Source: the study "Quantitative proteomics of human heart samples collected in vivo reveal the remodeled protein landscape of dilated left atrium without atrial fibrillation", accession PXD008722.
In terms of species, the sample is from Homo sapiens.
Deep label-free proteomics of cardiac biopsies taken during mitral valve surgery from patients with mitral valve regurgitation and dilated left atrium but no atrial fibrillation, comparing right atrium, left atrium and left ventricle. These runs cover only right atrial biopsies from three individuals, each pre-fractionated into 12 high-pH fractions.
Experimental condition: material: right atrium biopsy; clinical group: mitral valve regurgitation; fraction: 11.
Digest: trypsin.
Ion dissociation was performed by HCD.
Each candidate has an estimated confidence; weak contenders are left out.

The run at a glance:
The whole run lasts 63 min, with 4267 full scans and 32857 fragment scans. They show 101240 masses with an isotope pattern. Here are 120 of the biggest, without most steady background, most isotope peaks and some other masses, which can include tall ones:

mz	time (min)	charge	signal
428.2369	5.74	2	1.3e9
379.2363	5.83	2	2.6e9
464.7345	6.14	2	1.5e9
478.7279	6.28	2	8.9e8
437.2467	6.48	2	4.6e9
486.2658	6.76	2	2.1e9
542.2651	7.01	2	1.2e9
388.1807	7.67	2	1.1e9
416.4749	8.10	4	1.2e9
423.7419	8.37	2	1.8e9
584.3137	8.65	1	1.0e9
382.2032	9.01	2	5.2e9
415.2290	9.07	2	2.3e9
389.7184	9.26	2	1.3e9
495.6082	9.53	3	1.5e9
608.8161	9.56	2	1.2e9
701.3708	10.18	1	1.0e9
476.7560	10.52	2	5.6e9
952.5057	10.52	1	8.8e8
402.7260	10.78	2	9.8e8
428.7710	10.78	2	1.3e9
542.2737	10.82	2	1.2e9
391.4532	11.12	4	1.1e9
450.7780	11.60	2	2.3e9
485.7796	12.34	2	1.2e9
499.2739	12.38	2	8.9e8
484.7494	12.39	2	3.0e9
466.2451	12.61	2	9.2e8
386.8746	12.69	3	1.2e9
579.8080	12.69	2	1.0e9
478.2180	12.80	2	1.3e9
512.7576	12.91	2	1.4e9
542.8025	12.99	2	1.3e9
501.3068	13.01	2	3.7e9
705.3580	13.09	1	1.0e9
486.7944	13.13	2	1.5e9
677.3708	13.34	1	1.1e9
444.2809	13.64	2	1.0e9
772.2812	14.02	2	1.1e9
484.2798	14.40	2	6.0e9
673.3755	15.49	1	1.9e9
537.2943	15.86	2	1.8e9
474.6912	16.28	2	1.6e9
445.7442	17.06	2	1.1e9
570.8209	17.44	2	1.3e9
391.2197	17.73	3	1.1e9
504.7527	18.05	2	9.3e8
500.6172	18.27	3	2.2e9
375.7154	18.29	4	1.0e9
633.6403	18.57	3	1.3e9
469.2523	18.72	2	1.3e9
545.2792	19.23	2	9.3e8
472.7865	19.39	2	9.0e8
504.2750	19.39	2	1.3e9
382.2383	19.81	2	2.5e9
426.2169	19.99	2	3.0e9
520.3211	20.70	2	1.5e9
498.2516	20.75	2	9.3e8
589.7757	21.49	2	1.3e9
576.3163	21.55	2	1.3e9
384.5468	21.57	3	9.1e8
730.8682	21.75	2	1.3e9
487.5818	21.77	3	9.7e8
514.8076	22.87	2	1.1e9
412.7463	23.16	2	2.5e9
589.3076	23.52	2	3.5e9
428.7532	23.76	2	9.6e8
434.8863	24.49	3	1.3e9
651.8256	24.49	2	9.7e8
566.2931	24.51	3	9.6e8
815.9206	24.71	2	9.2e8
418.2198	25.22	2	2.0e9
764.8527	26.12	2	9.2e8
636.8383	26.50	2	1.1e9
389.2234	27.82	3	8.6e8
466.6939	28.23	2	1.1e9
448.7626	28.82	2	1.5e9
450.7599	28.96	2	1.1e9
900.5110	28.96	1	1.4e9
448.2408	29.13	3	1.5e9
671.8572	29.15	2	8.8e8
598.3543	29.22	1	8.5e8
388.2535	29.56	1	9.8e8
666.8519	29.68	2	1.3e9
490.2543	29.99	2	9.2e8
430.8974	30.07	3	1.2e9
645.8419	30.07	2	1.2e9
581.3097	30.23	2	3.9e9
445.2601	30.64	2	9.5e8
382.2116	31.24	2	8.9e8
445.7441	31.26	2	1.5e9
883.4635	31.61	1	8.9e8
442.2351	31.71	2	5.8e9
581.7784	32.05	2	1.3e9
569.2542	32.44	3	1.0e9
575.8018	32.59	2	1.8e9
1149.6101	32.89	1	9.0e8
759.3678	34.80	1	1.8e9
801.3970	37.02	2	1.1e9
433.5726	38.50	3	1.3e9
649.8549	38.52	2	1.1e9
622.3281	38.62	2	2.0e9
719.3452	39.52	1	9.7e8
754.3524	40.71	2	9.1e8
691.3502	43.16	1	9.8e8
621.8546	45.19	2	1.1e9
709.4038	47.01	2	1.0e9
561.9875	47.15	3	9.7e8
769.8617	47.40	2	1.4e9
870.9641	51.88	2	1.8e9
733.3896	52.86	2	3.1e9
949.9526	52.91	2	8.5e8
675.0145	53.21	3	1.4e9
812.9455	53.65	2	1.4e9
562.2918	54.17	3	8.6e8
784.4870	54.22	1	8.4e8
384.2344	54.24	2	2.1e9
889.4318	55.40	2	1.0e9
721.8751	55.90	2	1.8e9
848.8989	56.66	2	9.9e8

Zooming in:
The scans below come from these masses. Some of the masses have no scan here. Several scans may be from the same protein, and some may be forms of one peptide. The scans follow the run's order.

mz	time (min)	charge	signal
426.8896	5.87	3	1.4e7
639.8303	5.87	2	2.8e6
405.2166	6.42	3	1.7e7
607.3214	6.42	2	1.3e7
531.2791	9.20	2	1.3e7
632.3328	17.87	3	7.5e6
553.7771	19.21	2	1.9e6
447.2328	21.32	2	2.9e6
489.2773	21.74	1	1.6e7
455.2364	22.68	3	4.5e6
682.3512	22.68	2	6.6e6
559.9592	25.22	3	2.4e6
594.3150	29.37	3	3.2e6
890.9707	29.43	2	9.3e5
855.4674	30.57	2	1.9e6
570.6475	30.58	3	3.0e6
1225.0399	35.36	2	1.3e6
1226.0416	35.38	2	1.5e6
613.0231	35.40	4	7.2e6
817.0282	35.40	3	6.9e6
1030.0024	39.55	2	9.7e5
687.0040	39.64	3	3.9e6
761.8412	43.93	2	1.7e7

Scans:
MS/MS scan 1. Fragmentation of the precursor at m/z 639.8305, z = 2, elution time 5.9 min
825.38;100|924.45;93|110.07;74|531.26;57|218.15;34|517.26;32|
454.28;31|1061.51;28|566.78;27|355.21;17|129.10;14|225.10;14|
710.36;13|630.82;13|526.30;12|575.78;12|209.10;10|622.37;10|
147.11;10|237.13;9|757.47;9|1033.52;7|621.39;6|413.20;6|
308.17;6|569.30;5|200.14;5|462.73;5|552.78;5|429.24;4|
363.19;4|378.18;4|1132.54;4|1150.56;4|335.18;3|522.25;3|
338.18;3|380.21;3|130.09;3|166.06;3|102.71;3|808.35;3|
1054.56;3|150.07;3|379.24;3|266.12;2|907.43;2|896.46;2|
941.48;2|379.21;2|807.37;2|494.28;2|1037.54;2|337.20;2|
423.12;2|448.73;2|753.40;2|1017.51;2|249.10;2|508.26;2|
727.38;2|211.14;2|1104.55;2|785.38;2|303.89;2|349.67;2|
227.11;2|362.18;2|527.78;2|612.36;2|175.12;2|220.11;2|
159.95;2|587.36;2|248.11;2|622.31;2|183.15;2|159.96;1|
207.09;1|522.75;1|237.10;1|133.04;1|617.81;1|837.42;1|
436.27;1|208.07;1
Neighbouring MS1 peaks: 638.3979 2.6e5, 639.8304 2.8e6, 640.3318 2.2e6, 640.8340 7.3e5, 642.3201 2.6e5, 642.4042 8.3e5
Peak identities:
ion	m/z
y1+	147.11
y2+	218.15
y3+	355.21
y4+	454.28
y5+	569.30
y7+	785.38
y8+	941.48
y9+	1054.56
y9++	527.78
b2+	225.10
b3+	338.18
b4+	494.28
b6+	710.36
b7+	825.38
b7++	413.20
b8+	924.45
b8++	462.73
b9+	1061.51
b9++	531.26
b10+	1132.54
b10++	566.78
y1-H2O+	129.10
y1-NH3+	130.09
y2-H2O+	200.14
y3-H2O+	337.20
y4-H2O+	436.27
y9-NH3+	1037.54
b2-H2O+	207.09
b7-H2O+	807.37
b7-NH3+	808.35
b8-NH3+	907.43
b9-H2O++	522.25
b9-NH3++	522.75
a8+	896.46
a9+	1033.52
a10+	1104.55
precursor-H2O++	630.82
int(HA)	209.10
int(VH)	237.13
int(VHA)	308.17
imm. H	110.07
Best hit: SHIRTDDVHAK (confident)
Protein: ATP-dependent RNA helicase DDX1 (DDX1, Q92499)

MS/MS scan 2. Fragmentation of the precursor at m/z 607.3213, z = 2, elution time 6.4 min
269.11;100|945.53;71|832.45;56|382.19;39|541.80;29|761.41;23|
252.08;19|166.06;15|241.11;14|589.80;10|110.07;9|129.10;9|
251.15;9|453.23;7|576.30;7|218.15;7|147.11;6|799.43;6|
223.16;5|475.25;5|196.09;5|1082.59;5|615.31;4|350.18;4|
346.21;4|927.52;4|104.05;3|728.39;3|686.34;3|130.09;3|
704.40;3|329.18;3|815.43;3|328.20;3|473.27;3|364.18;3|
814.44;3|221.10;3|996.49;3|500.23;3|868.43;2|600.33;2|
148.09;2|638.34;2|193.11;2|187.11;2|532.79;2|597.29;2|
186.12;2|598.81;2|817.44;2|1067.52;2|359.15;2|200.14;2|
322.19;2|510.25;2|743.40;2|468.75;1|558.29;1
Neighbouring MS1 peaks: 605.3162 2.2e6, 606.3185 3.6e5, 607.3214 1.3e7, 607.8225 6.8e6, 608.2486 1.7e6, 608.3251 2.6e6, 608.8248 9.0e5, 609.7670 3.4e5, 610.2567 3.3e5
Peak identities:
ion	m/z
y1+	147.11
y2+	218.15
y3+	346.21
y4+	475.25
y5+	576.30
y6+	704.40
y7+	761.41
y8+	832.45
y9+	945.53
y9++	473.27
y10+	1082.59
y10++	541.80
b2+	269.11
b3+	382.19
b4+	453.23
b5+	510.25
b6+	638.34
b8+	868.43
b9+	996.49
b10+	1067.52
y1-H2O+	129.10
y1-NH3+	130.09
y2-H2O+	200.14
y3-H2O+	328.20
y3-NH3+	329.18
y5-H2O+	558.29
y7-H2O+	743.40
y8-H2O+	814.44
y8-NH3+	815.43
y9-H2O+	927.52
y10-H2O++	532.79
b3-H2O+	364.18
a2+	241.11
precursor-NH3++	598.81
int(GK)	186.12
int(HL-CO)	223.16
int(HL)	251.15
int(HLA)	322.19
int(TEQ)	359.15
imm. M	104.05
imm. H	110.07
Best hit: MHLAGKTEQAK (confident)
Protein: 28 kDa heat- and acid-stable phosphoprotein (PDAP1, Q13442)

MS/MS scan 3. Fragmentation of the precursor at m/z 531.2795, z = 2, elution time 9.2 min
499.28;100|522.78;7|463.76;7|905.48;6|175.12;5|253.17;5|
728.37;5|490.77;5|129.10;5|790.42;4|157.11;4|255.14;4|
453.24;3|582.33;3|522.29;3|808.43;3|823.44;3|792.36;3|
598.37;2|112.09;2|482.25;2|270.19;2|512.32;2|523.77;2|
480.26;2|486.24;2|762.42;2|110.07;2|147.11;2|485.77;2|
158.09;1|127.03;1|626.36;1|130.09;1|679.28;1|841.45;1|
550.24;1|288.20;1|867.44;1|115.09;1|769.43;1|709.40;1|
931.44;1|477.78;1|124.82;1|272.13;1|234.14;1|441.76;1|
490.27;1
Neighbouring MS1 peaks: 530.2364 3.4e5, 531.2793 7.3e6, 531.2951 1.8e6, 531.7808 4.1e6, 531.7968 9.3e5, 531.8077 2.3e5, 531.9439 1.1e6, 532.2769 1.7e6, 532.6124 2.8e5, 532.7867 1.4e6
Peak identities:
ion	m/z
y1+	175.12
y4+	550.24
y5+	679.28
y6+	792.36
b2+	270.19
b4+	512.32
b5+	626.36
y1-H2O+	157.11
y1-NH3+	158.09
y2-NH3+	272.13
y4-CH4SO+	486.24
y6-CH4SO+	728.37
y7-NH3+	931.44
b2-NH3+	253.17
b6-CH4SO+	709.40
b7-CH4SO+	823.44
a5+	598.37
precursor-CH4SO++	499.28
imm. R-NH3	112.09
Best hit: IRIENM(+15.99)NR (fairly confident)
Protein: Large ribosomal subunit protein mL62 (MRPL58, Q14197)

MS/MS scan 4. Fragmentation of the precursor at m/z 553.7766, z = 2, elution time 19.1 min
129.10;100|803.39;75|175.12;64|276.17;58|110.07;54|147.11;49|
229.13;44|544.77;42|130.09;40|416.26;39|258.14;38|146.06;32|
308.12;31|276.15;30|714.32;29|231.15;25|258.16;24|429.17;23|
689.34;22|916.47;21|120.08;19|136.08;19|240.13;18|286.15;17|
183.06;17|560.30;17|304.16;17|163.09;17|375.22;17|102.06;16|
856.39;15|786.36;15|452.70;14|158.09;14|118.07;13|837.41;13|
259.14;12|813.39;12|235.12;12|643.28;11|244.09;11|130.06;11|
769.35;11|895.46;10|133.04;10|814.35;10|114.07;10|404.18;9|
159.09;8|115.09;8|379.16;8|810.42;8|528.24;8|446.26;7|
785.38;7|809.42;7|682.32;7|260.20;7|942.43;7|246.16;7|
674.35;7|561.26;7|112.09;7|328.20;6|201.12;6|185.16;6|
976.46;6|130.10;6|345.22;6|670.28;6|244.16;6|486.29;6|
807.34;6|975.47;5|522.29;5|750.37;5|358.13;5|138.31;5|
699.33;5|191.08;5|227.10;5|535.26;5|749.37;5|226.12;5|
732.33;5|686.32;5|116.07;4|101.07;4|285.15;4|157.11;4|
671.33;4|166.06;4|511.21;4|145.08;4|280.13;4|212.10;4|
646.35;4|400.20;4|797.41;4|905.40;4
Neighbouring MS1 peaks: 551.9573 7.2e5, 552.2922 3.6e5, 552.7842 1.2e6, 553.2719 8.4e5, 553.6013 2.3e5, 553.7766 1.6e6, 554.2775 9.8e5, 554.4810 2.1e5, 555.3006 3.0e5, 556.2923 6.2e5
Peak identities:
ion	m/z
y1+	147.11
y2+	276.15
y3+	375.22
y4+	446.26
y5+	560.30
y6+	689.34
y7+	803.39
y8+	916.47
b2+	304.16
b6+	732.33
y1-H2O+	129.10
y1-NH3+	130.09
y2-H2O+	258.14
y6-H2O+	671.33
y7-H2O+	785.38
y7-NH3+	786.36
b2-H2O+	286.15
b3-H2O+	400.20
b5-H2O+	643.28
b6-H2O+	714.32
b7-H2O+	813.39
b8-H2O+	942.43
a1+	163.09
a2+	276.17
precursor-H2O++	544.77
int(NAV)	285.15
int(NEN)	358.13
int(NENA)	429.17
imm. E	102.06
imm. W	159.09
Best hit: W(+3.99)LNENAVEK (fairly confident)
Protein: Adenosylhomocysteinase (AHCY, P23526)

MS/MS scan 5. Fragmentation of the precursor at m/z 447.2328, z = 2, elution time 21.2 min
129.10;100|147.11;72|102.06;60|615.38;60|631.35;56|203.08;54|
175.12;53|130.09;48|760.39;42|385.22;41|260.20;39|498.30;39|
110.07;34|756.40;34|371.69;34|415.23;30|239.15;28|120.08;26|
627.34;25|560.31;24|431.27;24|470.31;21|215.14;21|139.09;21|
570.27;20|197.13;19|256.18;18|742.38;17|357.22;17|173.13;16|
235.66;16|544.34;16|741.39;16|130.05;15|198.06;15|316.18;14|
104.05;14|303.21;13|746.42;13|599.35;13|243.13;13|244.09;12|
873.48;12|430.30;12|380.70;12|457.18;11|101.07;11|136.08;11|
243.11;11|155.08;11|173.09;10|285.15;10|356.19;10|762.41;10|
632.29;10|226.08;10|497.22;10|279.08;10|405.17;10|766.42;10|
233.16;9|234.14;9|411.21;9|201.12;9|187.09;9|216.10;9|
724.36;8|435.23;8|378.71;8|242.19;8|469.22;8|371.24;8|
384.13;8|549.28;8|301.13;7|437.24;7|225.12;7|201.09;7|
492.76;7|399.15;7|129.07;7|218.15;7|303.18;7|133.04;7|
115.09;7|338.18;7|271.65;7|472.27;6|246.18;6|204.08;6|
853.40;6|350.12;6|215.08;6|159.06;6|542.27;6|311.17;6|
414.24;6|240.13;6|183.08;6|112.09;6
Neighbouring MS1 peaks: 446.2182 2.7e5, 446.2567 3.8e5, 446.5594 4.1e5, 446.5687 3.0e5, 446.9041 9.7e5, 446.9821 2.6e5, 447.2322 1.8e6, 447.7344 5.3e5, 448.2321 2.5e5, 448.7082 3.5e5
Peak identities:
ion	m/z
y1+	147.11
y2+	260.20
y4+	430.30
y5+	544.34
y6+	615.38
y7+	746.42
b2+	279.08
b3+	350.12
y1-H2O+	129.10
y1-NH3+	130.09
y2-H2O+	242.19
b2-CH4SO+	215.08
b5-CH4SO+	457.18
b6-CH4SO+	570.27
precursor-CH4SO++	415.23
imm. M	104.05
Best hit: M(+15.99)MANGILK (fairly confident); alternatively MM(+15.99)ANGILK (doubtful)
Protein: Adenosylhomocysteinase (AHCY, P23526)

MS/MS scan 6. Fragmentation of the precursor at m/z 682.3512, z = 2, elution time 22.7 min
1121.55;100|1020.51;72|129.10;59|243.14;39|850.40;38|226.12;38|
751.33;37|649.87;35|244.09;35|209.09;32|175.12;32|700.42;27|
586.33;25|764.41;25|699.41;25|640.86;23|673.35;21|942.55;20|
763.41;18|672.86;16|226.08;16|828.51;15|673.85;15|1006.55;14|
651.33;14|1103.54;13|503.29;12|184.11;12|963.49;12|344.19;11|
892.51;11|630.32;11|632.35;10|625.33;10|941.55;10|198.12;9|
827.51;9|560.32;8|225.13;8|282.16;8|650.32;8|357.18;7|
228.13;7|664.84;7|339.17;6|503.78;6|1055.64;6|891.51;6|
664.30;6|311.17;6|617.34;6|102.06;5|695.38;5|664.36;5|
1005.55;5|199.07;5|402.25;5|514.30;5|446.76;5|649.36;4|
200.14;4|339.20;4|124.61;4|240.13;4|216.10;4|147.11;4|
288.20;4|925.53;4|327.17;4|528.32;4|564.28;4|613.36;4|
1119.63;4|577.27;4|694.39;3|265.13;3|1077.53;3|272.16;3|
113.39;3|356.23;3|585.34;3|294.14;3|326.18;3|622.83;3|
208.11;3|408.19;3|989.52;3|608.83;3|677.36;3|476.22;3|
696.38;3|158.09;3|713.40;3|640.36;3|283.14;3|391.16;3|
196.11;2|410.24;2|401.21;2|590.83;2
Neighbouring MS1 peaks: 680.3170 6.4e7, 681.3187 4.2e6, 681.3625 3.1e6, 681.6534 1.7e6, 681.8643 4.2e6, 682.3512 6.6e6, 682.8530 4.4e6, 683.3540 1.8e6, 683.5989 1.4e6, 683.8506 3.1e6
Peak identities:
ion	m/z
y1+	175.12
y3+	476.22
y4+	577.27
y5+	664.30
y6+	751.33
y7+	850.40
y8+	963.49
y9+	1020.51
y10+	1121.55
y11++	625.33
b2+	243.14
b3+	344.19
b4+	401.21
b5+	514.30
b6+	613.36
y1-NH3+	158.09
y10-H2O+	1103.54
b2-H2O+	225.13
b2-NH3+	226.12
b3-H2O+	326.18
b3-NH3+	327.17
int(TGL)	272.16
Best hit: NKTGLVSSTWDR (confident)
Protein: DCC-interacting protein 13-alpha (APPL1, Q9UKG1)
Further peaks fit a co-eluting peptide: ENLNKLM(+15.99)TNLR/2 at m/z 681.36, with b2+ 244.09, y2+ 288.20, b3+ 357.18, y3+ 402.25, y4+ 503.29, y5+ 650.32, y6+ 763.41, y7+ 891.51, y8+ 1005.55

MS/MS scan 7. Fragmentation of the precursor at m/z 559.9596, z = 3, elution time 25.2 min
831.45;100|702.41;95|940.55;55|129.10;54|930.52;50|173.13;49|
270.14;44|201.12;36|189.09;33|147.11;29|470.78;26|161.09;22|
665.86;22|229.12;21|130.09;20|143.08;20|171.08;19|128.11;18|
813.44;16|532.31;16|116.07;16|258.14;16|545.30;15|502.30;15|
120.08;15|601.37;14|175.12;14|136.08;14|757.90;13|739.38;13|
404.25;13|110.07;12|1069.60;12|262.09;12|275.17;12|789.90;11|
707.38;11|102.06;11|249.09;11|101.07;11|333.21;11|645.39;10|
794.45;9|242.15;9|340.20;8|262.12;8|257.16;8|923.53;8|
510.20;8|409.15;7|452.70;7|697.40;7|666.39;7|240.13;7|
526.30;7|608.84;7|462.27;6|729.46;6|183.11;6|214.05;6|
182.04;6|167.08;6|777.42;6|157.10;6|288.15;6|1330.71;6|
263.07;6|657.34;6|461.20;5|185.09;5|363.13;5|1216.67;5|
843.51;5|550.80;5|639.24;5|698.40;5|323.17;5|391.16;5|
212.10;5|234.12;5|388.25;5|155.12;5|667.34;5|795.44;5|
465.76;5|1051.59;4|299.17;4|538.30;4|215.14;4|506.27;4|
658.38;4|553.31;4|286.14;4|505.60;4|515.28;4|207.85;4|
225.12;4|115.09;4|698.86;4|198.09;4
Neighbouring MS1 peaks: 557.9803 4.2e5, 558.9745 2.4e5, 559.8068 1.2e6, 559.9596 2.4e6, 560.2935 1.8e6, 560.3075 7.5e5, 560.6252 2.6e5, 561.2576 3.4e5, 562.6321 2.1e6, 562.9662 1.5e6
Peak identities:
ion	m/z
y1+	147.11
y2+	275.17
y3+	388.25
y4+	502.30
y5+	601.37
y6+	729.46
y7+	843.51
y8+	940.55
y8++	470.78
y9+	1069.60
y10+	1216.67
y10++	608.84
y11+	1330.71
y11++	665.86
y12++	739.38
y13++	789.90
b2+	201.12
y1-H2O+	129.10
y1-NH3+	130.09
y2-H2O+	257.16
y2-NH3+	258.14
y8-NH3+	923.53
y8-NH3++	462.27
y9-H2O+	1051.59
y9-H2O++	526.30
y11-NH3++	657.34
y12-CH4SO++	707.38
y13-CH4SO++	757.90
b2-H2O+	183.11
a2+	173.13
int(PNK)	340.20
int(TM(+15.99)N)	363.13
int(NFE)	391.16
int(M(+15.99)NF)	409.15
int(TM(+15.99)NF)	510.20
int(PNKVN)	553.31
int(PNKVNI)	666.39
imm. Q	101.07
imm. E	102.06
imm. F	120.08
Best hit: VTM(+15.99)NFEPNKVNIQK (confident)
Protein: Integrin alpha-1 (ITGA1, P56199)
Further peaks fit a co-eluting peptide: STVEGIQASVK/2 at m/z 559.81, with b2+ 189.09, b3+ 288.15, y3+ 333.21, y4+ 404.25, y5+ 532.31, y6+ 645.39, y7+ 702.41, y8+ 831.45, y9+ 930.52

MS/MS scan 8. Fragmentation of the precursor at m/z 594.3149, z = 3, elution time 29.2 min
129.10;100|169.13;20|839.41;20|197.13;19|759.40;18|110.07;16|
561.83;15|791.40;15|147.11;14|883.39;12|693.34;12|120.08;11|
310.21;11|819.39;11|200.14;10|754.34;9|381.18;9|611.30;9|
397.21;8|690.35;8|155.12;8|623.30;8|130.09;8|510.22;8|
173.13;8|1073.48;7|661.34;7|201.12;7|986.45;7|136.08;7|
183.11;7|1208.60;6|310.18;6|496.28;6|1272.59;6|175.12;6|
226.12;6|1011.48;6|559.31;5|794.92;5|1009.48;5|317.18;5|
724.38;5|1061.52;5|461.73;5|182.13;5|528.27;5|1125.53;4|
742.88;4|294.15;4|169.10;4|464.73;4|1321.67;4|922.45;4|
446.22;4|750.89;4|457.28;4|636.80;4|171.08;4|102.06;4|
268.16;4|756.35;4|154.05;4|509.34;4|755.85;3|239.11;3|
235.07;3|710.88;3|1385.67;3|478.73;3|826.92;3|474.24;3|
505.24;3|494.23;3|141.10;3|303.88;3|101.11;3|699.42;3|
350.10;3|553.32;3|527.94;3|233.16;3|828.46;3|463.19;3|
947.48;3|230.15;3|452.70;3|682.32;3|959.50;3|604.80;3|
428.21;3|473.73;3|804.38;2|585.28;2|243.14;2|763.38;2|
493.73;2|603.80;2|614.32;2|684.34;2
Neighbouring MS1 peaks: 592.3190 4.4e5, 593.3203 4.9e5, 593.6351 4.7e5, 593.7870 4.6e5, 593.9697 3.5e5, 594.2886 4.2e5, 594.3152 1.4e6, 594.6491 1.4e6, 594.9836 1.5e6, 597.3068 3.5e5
Peak identities:
ion	m/z
y1+	147.11
y2+	294.15
y3+	381.18
y4+	510.22
y5+	623.30
y6+	754.34
y7+	883.39
y8+	1011.48
y9+	1125.53
y10+	1272.59
y10++	636.80
y11+	1385.67
y11++	693.34
y12++	742.88
y13++	791.40
y13+++	527.94
y14++	826.92
b2+	200.14
b5+	509.34
y1-H2O+	129.10
y1-NH3+	130.09
y2-CH4SO+	230.15
y3-CH4SO+	317.18
y4-CH4SO+	446.22
y5-CH4SO+	559.31
y6-CH4SO+	690.35
y7-CH4SO+	819.39
y8-CH4SO+	947.48
y9-CH4SO+	1061.52
y10-CH4SO+	1208.60
y10-CH4SO++	604.80
y11-CH4SO++	661.34
y11-H2O++	684.34
y12-CH4SO++	710.88
y13-CH4SO++	759.40
y14-CH4SO++	794.92
b2-H2O+	182.13
b2-NH3+	183.11
a1+	101.11
int(APV)	268.16
int(PVL)	310.21
int(PVLF)	457.28
int(PVLFNK)	699.42
imm. E	102.06
imm. F	120.08
y13+++ M+1	528.27
Best hit: KAPVLFNKEMIESM(+15.99)K (confident)
Protein: NAD(P) transhydrogenase, mitochondrial (NNT, Q13423)

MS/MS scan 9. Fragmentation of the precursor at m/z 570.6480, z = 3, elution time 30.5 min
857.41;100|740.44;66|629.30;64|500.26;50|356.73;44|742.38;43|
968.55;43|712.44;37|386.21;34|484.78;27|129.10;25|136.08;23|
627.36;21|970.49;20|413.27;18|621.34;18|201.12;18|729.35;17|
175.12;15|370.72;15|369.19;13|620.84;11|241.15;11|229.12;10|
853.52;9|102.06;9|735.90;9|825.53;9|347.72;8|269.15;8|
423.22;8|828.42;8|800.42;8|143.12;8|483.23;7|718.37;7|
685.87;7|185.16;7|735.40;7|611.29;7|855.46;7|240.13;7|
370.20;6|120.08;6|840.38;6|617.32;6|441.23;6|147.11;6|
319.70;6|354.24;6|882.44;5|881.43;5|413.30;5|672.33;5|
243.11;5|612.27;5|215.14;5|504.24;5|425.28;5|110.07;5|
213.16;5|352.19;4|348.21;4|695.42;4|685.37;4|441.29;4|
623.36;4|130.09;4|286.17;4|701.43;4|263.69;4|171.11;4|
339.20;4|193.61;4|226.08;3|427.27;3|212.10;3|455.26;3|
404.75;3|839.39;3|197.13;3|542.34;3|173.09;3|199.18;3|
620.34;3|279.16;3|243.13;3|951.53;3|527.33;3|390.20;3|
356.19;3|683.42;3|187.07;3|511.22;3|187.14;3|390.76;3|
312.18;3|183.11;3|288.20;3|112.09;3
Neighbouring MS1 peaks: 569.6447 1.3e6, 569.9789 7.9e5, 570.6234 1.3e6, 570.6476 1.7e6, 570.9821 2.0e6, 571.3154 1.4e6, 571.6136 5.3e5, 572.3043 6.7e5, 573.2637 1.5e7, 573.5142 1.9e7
Peak identities:
ion	m/z
y1+	175.12
y3+	386.21
y3++	193.61
y4+	500.26
y5+	629.30
y6+	742.38
y7+	857.41
y8+	970.49
b4+	441.29
b6+	627.36
b7+	740.44
b7++	370.72
b8+	853.52
b8++	427.27
b9+	968.55
b9++	484.78
y3-NH3+	369.19
y4-NH3+	483.23
y5-H2O+	611.29
y5-NH3+	612.27
y7-H2O+	839.39
y7-NH3+	840.38
b9-NH3+	951.53
a4+	413.30
a7+	712.44
a8+	825.53
precursor++	855.46
int(GL-CO)	143.12
int(GL)	171.11
int(EG)	187.07
int(VE-CO)	201.12
int(NP)	212.10
int(IE-CO)	215.14
int(VE)	229.12
int(IE)	243.13
imm. E	102.06
imm. R-NH3	112.09
Best hit: RKGVEGLIDIENPNR (confident)
Protein: 28 kDa heat- and acid-stable phosphoprotein (PDAP1, Q13442)

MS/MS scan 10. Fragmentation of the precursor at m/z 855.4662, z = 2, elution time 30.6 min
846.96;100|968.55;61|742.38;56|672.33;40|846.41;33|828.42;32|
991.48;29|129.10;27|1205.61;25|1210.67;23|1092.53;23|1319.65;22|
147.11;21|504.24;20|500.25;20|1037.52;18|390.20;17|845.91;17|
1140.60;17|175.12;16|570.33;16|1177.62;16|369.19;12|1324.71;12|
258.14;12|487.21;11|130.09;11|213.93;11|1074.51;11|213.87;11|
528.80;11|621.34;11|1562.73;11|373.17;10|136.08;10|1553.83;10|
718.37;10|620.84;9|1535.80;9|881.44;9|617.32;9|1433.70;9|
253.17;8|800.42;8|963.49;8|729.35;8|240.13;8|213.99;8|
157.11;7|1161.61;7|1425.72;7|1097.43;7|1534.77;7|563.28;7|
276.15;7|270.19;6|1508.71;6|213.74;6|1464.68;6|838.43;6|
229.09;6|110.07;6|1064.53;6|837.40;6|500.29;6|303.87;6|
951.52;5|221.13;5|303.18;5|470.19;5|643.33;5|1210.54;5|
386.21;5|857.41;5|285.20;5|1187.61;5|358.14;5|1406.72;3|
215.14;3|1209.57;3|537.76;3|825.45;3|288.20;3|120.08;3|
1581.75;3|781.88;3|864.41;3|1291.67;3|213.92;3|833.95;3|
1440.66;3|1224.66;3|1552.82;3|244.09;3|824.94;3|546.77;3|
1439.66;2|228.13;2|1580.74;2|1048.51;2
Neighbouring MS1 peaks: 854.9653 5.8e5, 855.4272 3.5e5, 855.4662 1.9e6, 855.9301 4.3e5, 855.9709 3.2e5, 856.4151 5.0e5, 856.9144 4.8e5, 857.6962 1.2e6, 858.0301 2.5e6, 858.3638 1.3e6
The same neutral mass as scan 9, at another charge and at about the same time. Shared peaks include scan 9's b9+, y1+, y3+, y6+ and y7+.
Peak identities:
ion	m/z
y1+	175.12
y3+	386.21
y6+	742.38
y7+	857.41
y10+	1140.60
y13+	1425.72
y14+	1553.83
b2+	285.20
b5+	570.33
b9+	968.55
b11+	1210.67
b12+	1324.71
b14+	1535.80
y1-H2O+	157.11
y3-NH3+	369.19
b9-NH3+	951.52
precursor-NH3++	846.96
Best hit: RKGVEGLIDIENPNR (confident)
Protein: 28 kDa heat- and acid-stable phosphoprotein (PDAP1, Q13442)
Further peaks fit a co-eluting peptide: LRTEGDGVYTLNNEK/2 at m/z 854.93, with y1+ 147.11, b2+ 270.19, y2+ 276.15, y3+ 390.20, y4+ 504.24, y5+ 617.32, b6+ 672.33, y6+ 718.37, b7+ 729.35, b8+ 828.42, b9+ 991.48, y9+ 1037.52, b10+ 1092.53, b11+ 1205.61, y11+ 1209.57, b12+ 1319.65, b13+ 1433.70, y13+ 1439.66, b14+ 1562.73

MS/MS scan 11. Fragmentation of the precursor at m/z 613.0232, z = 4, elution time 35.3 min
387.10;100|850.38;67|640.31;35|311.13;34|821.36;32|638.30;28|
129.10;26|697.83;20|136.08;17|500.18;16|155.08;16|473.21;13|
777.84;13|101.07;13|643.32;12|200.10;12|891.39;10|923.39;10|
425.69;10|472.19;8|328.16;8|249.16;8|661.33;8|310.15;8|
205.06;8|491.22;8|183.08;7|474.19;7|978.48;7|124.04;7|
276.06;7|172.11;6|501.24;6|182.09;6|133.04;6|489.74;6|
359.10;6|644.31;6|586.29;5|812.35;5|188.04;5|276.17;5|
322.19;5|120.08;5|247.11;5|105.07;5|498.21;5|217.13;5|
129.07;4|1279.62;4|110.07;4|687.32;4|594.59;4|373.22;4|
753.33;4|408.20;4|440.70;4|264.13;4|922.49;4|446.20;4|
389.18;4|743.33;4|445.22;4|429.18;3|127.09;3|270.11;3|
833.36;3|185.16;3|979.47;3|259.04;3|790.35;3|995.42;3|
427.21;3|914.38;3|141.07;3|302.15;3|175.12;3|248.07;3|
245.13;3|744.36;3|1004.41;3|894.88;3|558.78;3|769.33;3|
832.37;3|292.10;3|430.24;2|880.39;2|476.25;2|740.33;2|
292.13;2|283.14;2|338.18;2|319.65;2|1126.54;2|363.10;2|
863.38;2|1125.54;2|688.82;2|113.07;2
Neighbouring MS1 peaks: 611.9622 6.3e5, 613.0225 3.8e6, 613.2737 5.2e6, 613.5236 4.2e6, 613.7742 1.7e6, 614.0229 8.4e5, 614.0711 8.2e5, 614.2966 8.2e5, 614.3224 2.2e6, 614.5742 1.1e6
Peak identities:
ion	m/z
y2+	338.18
y3+	501.24
y4+	638.30
y4++	319.65
y5+	753.33
y6+	850.38
y6++	425.69
y7+	978.48
y7++	489.74
y8+	1125.54
y9+++	408.20
y10+	1279.62
y10++	640.31
y10+++	427.21
y11++	697.83
y12++	777.84
y13++	821.36
y14++	894.88
y15++	923.39
b2+	200.10
b3+	328.16
b4+	491.22
b6+	661.33
y6-H2O+	832.37
y6-NH3+	833.36
y11-H2O++	688.82
y12-NH3++	769.33
y13-H2O++	812.35
y15-CH4SO++	891.39
y15-H2O++	914.38
b2-H2O+	182.09
b2-NH3+	183.08
b3-H2O+	310.15
b3-NH3+	311.13
b4-H2O+	473.21
b4-NH3+	474.19
b5-H2O+	586.29
b6-H2O+	643.32
b6-NH3+	644.31
b7-CH4SO+	744.36
b7-H2O+	790.35
a1+	101.07
a2+	172.11
int(GP-CO)	127.09
int(GP)	155.08
int(GM(+15.99))	205.06
int(PF-CO)	217.13
int(PF)	245.13
int(SC(+57.02))	248.07
int(QY-CO)	264.13
int(DGP)	270.11
int(C(+57.02)D)	276.06
int(FK)	276.17
int(GM(+15.99)S)	292.10
int(QY)	292.13
int(GPF)	302.15
int(SC(+57.02)D)	363.10
int(PFK)	373.22
int(GPFK)	430.24
int(AQYL)	476.25
imm. H	110.07
imm. F	120.08
imm. C(cam)	133.04
imm. Y	136.08
y8+ M+1	1126.54
Best hit: QAQYLGM(+15.99)SC(+57.02)DGPFKPDHYRY (confident)
Protein: Adenosylhomocysteinase (AHCY, P23526)

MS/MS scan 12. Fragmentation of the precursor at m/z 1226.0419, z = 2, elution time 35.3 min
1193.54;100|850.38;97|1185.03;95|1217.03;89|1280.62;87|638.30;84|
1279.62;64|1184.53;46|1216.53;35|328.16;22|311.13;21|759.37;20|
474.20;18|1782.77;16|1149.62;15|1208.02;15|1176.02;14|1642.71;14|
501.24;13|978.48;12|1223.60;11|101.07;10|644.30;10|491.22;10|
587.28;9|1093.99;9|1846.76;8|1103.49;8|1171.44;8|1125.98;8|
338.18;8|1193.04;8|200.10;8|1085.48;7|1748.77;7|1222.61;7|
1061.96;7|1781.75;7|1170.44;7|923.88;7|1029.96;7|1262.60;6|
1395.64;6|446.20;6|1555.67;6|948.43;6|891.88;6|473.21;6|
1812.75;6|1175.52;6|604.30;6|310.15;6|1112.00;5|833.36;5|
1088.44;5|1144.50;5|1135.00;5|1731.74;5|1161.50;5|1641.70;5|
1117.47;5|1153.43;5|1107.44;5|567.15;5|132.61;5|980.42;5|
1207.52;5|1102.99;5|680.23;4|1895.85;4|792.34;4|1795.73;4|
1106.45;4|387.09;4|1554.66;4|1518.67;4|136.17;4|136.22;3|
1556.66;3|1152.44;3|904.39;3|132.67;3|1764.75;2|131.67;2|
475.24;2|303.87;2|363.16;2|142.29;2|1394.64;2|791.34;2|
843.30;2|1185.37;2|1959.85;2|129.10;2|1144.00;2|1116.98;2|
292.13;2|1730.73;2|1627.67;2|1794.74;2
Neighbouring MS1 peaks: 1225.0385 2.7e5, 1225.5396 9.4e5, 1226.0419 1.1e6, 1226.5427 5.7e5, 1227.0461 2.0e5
Peak identities:
ion	m/z
y2+	338.18
y3+	501.24
y4+	638.30
y6+	850.38
y7+	978.48
y9+	1222.61
y10+	1279.62
y11+	1394.64
y12+	1554.66
y13+	1641.70
b2+	200.10
b3+	328.16
b4+	491.22
b5+	604.30
b10+	1170.44
y6-NH3+	833.36
y10-NH3+	1262.60
y18-NH3++	1116.98
b3-H2O+	310.15
b3-NH3+	311.13
b4-H2O+	473.21
b4-NH3+	474.20
b5-NH3+	587.28
b6-NH3+	644.30
b7-NH3+	791.34
b10-CH4SO+	1106.45
b10-H2O+	1152.44
b10-NH3+	1153.43
b16-NH3+	1794.74
b19-NH3++	1125.98
a1+	101.07
precursor-CH4SO++	1193.04
precursor-NH3++	1216.53
int(AQY)	363.16
b7-NH3+ M+1	792.34
b10+ M+1	1171.44
precursor-CH4SO++ M+1	1193.54
precursor-NH3++ M+1	1217.03
y9+ M+1	1223.60
y10+ M+1	1280.62
y11+ M+1	1395.64
y12+ M+1	1555.67
y13+ M+1	1642.71
b16-NH3+ M+1	1795.73
Best hit: QAQYLGM(+15.99)SC(+57.02)DGPFKPDHYRY at M+2 (confident)
Protein: Adenosylhomocysteinase (AHCY, P23526)

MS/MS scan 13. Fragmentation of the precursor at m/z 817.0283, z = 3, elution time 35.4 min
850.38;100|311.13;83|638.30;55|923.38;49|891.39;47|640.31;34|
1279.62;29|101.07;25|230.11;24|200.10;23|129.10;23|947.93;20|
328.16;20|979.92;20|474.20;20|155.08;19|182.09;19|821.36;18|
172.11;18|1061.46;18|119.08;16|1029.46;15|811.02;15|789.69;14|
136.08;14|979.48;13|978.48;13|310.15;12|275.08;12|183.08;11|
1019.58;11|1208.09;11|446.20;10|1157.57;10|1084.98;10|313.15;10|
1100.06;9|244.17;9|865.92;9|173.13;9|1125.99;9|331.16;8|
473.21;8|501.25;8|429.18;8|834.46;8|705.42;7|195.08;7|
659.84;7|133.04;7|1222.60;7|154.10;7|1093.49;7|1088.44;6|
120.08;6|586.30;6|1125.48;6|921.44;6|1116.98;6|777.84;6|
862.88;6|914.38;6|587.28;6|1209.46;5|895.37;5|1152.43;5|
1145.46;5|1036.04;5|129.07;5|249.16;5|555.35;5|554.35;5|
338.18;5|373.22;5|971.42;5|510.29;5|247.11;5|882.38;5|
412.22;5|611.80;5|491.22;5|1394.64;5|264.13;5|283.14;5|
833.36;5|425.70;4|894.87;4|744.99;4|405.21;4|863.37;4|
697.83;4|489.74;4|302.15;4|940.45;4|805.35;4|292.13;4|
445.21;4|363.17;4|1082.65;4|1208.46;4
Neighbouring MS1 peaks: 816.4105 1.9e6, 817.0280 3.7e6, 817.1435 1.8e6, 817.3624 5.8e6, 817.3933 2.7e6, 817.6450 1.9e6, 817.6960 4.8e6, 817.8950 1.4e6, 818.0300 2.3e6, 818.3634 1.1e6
The same neutral mass as scan 11, at another charge and at about the same time. The peaks in common include scan 11's y7++, y10+, y10++, y11++, y12++, y13++, y14++ and y15++.
Peak identities:
ion	m/z
y2+	338.18
y3+	501.25
y4+	638.30
y6+	850.38
y6++	425.70
y7+	978.48
y7++	489.74
y9+	1222.60
y9++	611.80
y10+	1279.62
y10++	640.31
y11+	1394.64
y11++	697.83
y12++	777.84
y13++	821.36
y14++	894.87
y15++	923.38
y17++	1061.46
y18++	1125.48
b2+	200.10
b3+	328.16
b4+	491.22
y6-NH3+	833.36
y14-CH4SO++	862.88
y15-CH4SO++	891.39
y15-H2O++	914.38
y16-NH3++	971.42
y17-CH4SO++	1029.46
y18-CH4SO++	1093.49
y18-NH3++	1116.98
b2-H2O+	182.09
b2-NH3+	183.08
b3-H2O+	310.15
b3-NH3+	311.13
b4-H2O+	473.21
b4-NH3+	474.20
b5-H2O+	586.30
b5-NH3+	587.28
b10-H2O+	1152.43
b11-H2O+	1209.46
b19-NH3++	1125.99
a1+	101.07
a2+	172.11
precursor-H2O+++	811.02
int(GP)	155.08
int(QY-CO)	264.13
int(QY)	292.13
int(GPF)	302.15
int(AQY)	363.17
int(PFK)	373.22
int(QYL)	405.21
imm. F	120.08
imm. C(cam)	133.04
imm. Y	136.08
y14++ M+1	895.37
y7+ M+1	979.48
Best hit: QAQYLGM(+15.99)SC(+57.02)DGPFKPDHYRY (confident)
Protein: Adenosylhomocysteinase (AHCY, P23526)

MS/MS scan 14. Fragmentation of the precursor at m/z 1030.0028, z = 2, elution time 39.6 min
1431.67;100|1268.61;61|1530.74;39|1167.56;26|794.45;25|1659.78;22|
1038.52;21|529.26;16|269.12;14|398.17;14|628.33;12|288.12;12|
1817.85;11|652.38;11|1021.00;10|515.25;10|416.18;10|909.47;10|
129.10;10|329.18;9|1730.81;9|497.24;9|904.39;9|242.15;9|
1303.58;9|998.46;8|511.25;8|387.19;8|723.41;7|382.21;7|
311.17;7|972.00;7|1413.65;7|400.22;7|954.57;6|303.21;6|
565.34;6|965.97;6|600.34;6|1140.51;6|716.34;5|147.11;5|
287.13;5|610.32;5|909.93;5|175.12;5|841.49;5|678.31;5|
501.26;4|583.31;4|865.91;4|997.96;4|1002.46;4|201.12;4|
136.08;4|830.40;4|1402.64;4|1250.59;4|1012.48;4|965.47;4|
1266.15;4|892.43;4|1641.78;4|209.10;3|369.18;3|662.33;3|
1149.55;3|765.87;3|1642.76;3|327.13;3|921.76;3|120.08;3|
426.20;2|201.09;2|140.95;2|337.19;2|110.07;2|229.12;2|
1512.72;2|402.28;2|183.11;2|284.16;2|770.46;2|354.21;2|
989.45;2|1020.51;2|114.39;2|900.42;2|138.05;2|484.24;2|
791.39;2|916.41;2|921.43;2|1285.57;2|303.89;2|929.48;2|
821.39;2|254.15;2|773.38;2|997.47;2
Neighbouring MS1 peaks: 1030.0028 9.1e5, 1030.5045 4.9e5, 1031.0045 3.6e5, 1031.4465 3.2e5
Peak identities:
ion	m/z
y1+	147.11
y2+	303.21
y3+	402.28
y4+	565.34
y5+	652.38
y6+	723.41
y7+	794.45
y8+	909.47
y9+	1038.52
y10+	1167.56
y11+	1268.61
y12+	1431.67
y12++	716.34
y13+	1530.74
y13++	765.87
y14+	1659.78
y14++	830.40
y15+	1730.81
y15++	865.91
y16+	1817.85
y17++	965.97
b3+	242.15
b4+	329.18
b5+	400.22
b6+	529.26
b7+	628.33
b8+	791.39
b9+	892.43
y1-H2O+	129.10
y9-H2O+	1020.51
y10-H2O+	1149.55
y11-H2O+	1250.59
y12-H2O+	1413.65
y13-H2O+	1512.72
y14-H2O+	1641.78
y14-NH3+	1642.76
y14-H2O++	821.39
y16-H2O++	900.42
b4-H2O+	311.17
b5-H2O+	382.21
b6-H2O+	511.25
b7-H2O+	610.32
b8-H2O+	773.38
a6+	501.26
a7+	600.34
precursor-H2O++	1021.00
int(IS-H2O)	183.11
int(AE)	201.09
int(IS)	201.12
int(EV)	229.12
int(SAE)	288.12
int(SAEV)	387.19
imm. Y	136.08
Best hit: GAISAEVYTEEDAASYVRK (confident)
Protein: cAMP-dependent protein kinase type I-alpha regulatory subunit (PRKAR1A, P10644)

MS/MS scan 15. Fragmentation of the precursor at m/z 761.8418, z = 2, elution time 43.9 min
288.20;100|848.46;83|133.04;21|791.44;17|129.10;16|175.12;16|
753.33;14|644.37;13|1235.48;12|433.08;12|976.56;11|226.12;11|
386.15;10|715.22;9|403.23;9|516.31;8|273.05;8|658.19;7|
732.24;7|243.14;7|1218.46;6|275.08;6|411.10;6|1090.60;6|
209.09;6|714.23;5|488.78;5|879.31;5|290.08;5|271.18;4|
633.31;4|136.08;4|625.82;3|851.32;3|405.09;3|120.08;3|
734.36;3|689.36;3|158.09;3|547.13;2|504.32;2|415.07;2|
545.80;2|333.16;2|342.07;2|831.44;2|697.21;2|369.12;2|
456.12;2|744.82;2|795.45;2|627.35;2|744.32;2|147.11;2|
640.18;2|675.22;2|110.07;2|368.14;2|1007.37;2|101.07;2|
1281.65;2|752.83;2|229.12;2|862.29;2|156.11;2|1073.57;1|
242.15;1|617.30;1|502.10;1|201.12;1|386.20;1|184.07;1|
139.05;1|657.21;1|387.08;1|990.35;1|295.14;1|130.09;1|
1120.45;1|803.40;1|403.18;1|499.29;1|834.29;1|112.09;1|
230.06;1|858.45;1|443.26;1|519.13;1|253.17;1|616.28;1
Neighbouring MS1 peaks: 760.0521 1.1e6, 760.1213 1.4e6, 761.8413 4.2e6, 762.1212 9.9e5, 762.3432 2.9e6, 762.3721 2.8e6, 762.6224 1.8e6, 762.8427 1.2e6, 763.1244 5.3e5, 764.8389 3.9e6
Peak identities:
ion	m/z
y1+	175.12
y2+	288.20
y3+	403.23
y4+	516.31
y5+	644.37
y6+	791.44
y7+	848.46
y8+	976.56
y8++	488.78
y9+	1090.60
y9++	545.80
y10++	625.82
b2+	273.05
b3+	433.08
b4+	547.13
b5+	675.22
b6+	732.24
b7+	879.31
b8+	1007.37
b9+	1120.45
b10+	1235.48
y1-NH3+	158.09
y2-NH3+	271.18
y3-NH3+	386.20
y4-NH3+	499.29
y5-NH3+	627.35
y7-NH3+	831.44
y9-NH3+	1073.57
y10-NH3++	617.30
b3-H2O+	415.07
b5-H2O+	657.21
b5-NH3+	658.19
b6-H2O+	714.23
b6-NH3+	715.22
b7-NH3+	862.29
b8-NH3+	990.35
b10-NH3+	1218.46
a3+	405.09
a4+	519.13
a7+	851.32
precursor-H2O++	752.83
precursor-NH3++	753.33
int(LD-CO)	201.12
int(LD)	229.12
int(QL)	242.15
int(NK)	243.14
int(C(+57.02)N)	275.08
int(EC(+57.02))	290.08
int(GFQ)	333.16
imm. Q	101.07
imm. R-NH3	112.09
imm. F	120.08
imm. C(cam)	133.04
Best hit: C(+39.99)EC(+57.02)NKGFQLDLR (leaning)
Protein: Fibrillin-1 (FBN1, P35555), if the peptide is right

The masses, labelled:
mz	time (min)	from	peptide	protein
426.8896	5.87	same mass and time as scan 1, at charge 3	SHIRTDDVHAK	DDX1
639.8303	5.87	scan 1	SHIRTDDVHAK	DDX1
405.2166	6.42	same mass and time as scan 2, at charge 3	MHLAGKTEQAK	PDAP1
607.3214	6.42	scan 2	MHLAGKTEQAK	PDAP1
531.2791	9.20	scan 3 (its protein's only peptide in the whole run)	IRIENM(+15.99)NR	MRPL58 (rests on one peptide)
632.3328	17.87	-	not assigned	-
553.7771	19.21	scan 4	W(+3.99)LNENAVEK	AHCY
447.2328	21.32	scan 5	M(+15.99)MANGILK (site uncertain)	AHCY
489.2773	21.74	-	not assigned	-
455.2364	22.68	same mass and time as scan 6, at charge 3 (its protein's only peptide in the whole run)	NKTGLVSSTWDR	APPL1 (rests on one peptide)
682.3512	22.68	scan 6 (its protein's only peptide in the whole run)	NKTGLVSSTWDR	APPL1 (rests on one peptide)
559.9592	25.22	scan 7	VTM(+15.99)NFEPNKVNIQK	ITGA1
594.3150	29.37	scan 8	KAPVLFNKEMIESM(+15.99)K	NNT
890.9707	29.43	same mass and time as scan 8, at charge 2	KAPVLFNKEMIESM(+15.99)K	NNT
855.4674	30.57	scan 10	RKGVEGLIDIENPNR	PDAP1
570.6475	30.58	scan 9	RKGVEGLIDIENPNR	PDAP1
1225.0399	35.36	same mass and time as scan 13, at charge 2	QAQYLGM(+15.99)SC(+57.02)DGPFKPDHYRY	AHCY
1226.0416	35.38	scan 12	QAQYLGM(+15.99)SC(+57.02)DGPFKPDHYRY at M+2	AHCY
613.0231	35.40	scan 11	QAQYLGM(+15.99)SC(+57.02)DGPFKPDHYRY	AHCY
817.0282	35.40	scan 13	QAQYLGM(+15.99)SC(+57.02)DGPFKPDHYRY	AHCY
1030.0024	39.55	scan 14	GAISAEVYTEEDAASYVRK	PRKAR1A
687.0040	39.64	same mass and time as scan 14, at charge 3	GAISAEVYTEEDAASYVRK	PRKAR1A
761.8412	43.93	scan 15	C(+39.99)EC(+57.02)NKGFQLDLR (uncertain)	FBN1, if the peptide is right

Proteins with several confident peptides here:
- Scans 2, 9 and 10: 2 peptides of 28 kDa heat- and acid-stable phosphoprotein (PDAP1, Q13442). These scans cover residues 74-88 and 127-137 of its 181 residues.
- Scans 4, 5, 11, 12 and 13: 3 peptides of Adenosylhomocysteinase (AHCY, P23526). These scans cover residues 167-174, 310-318 and 413-432 of its 432 residues.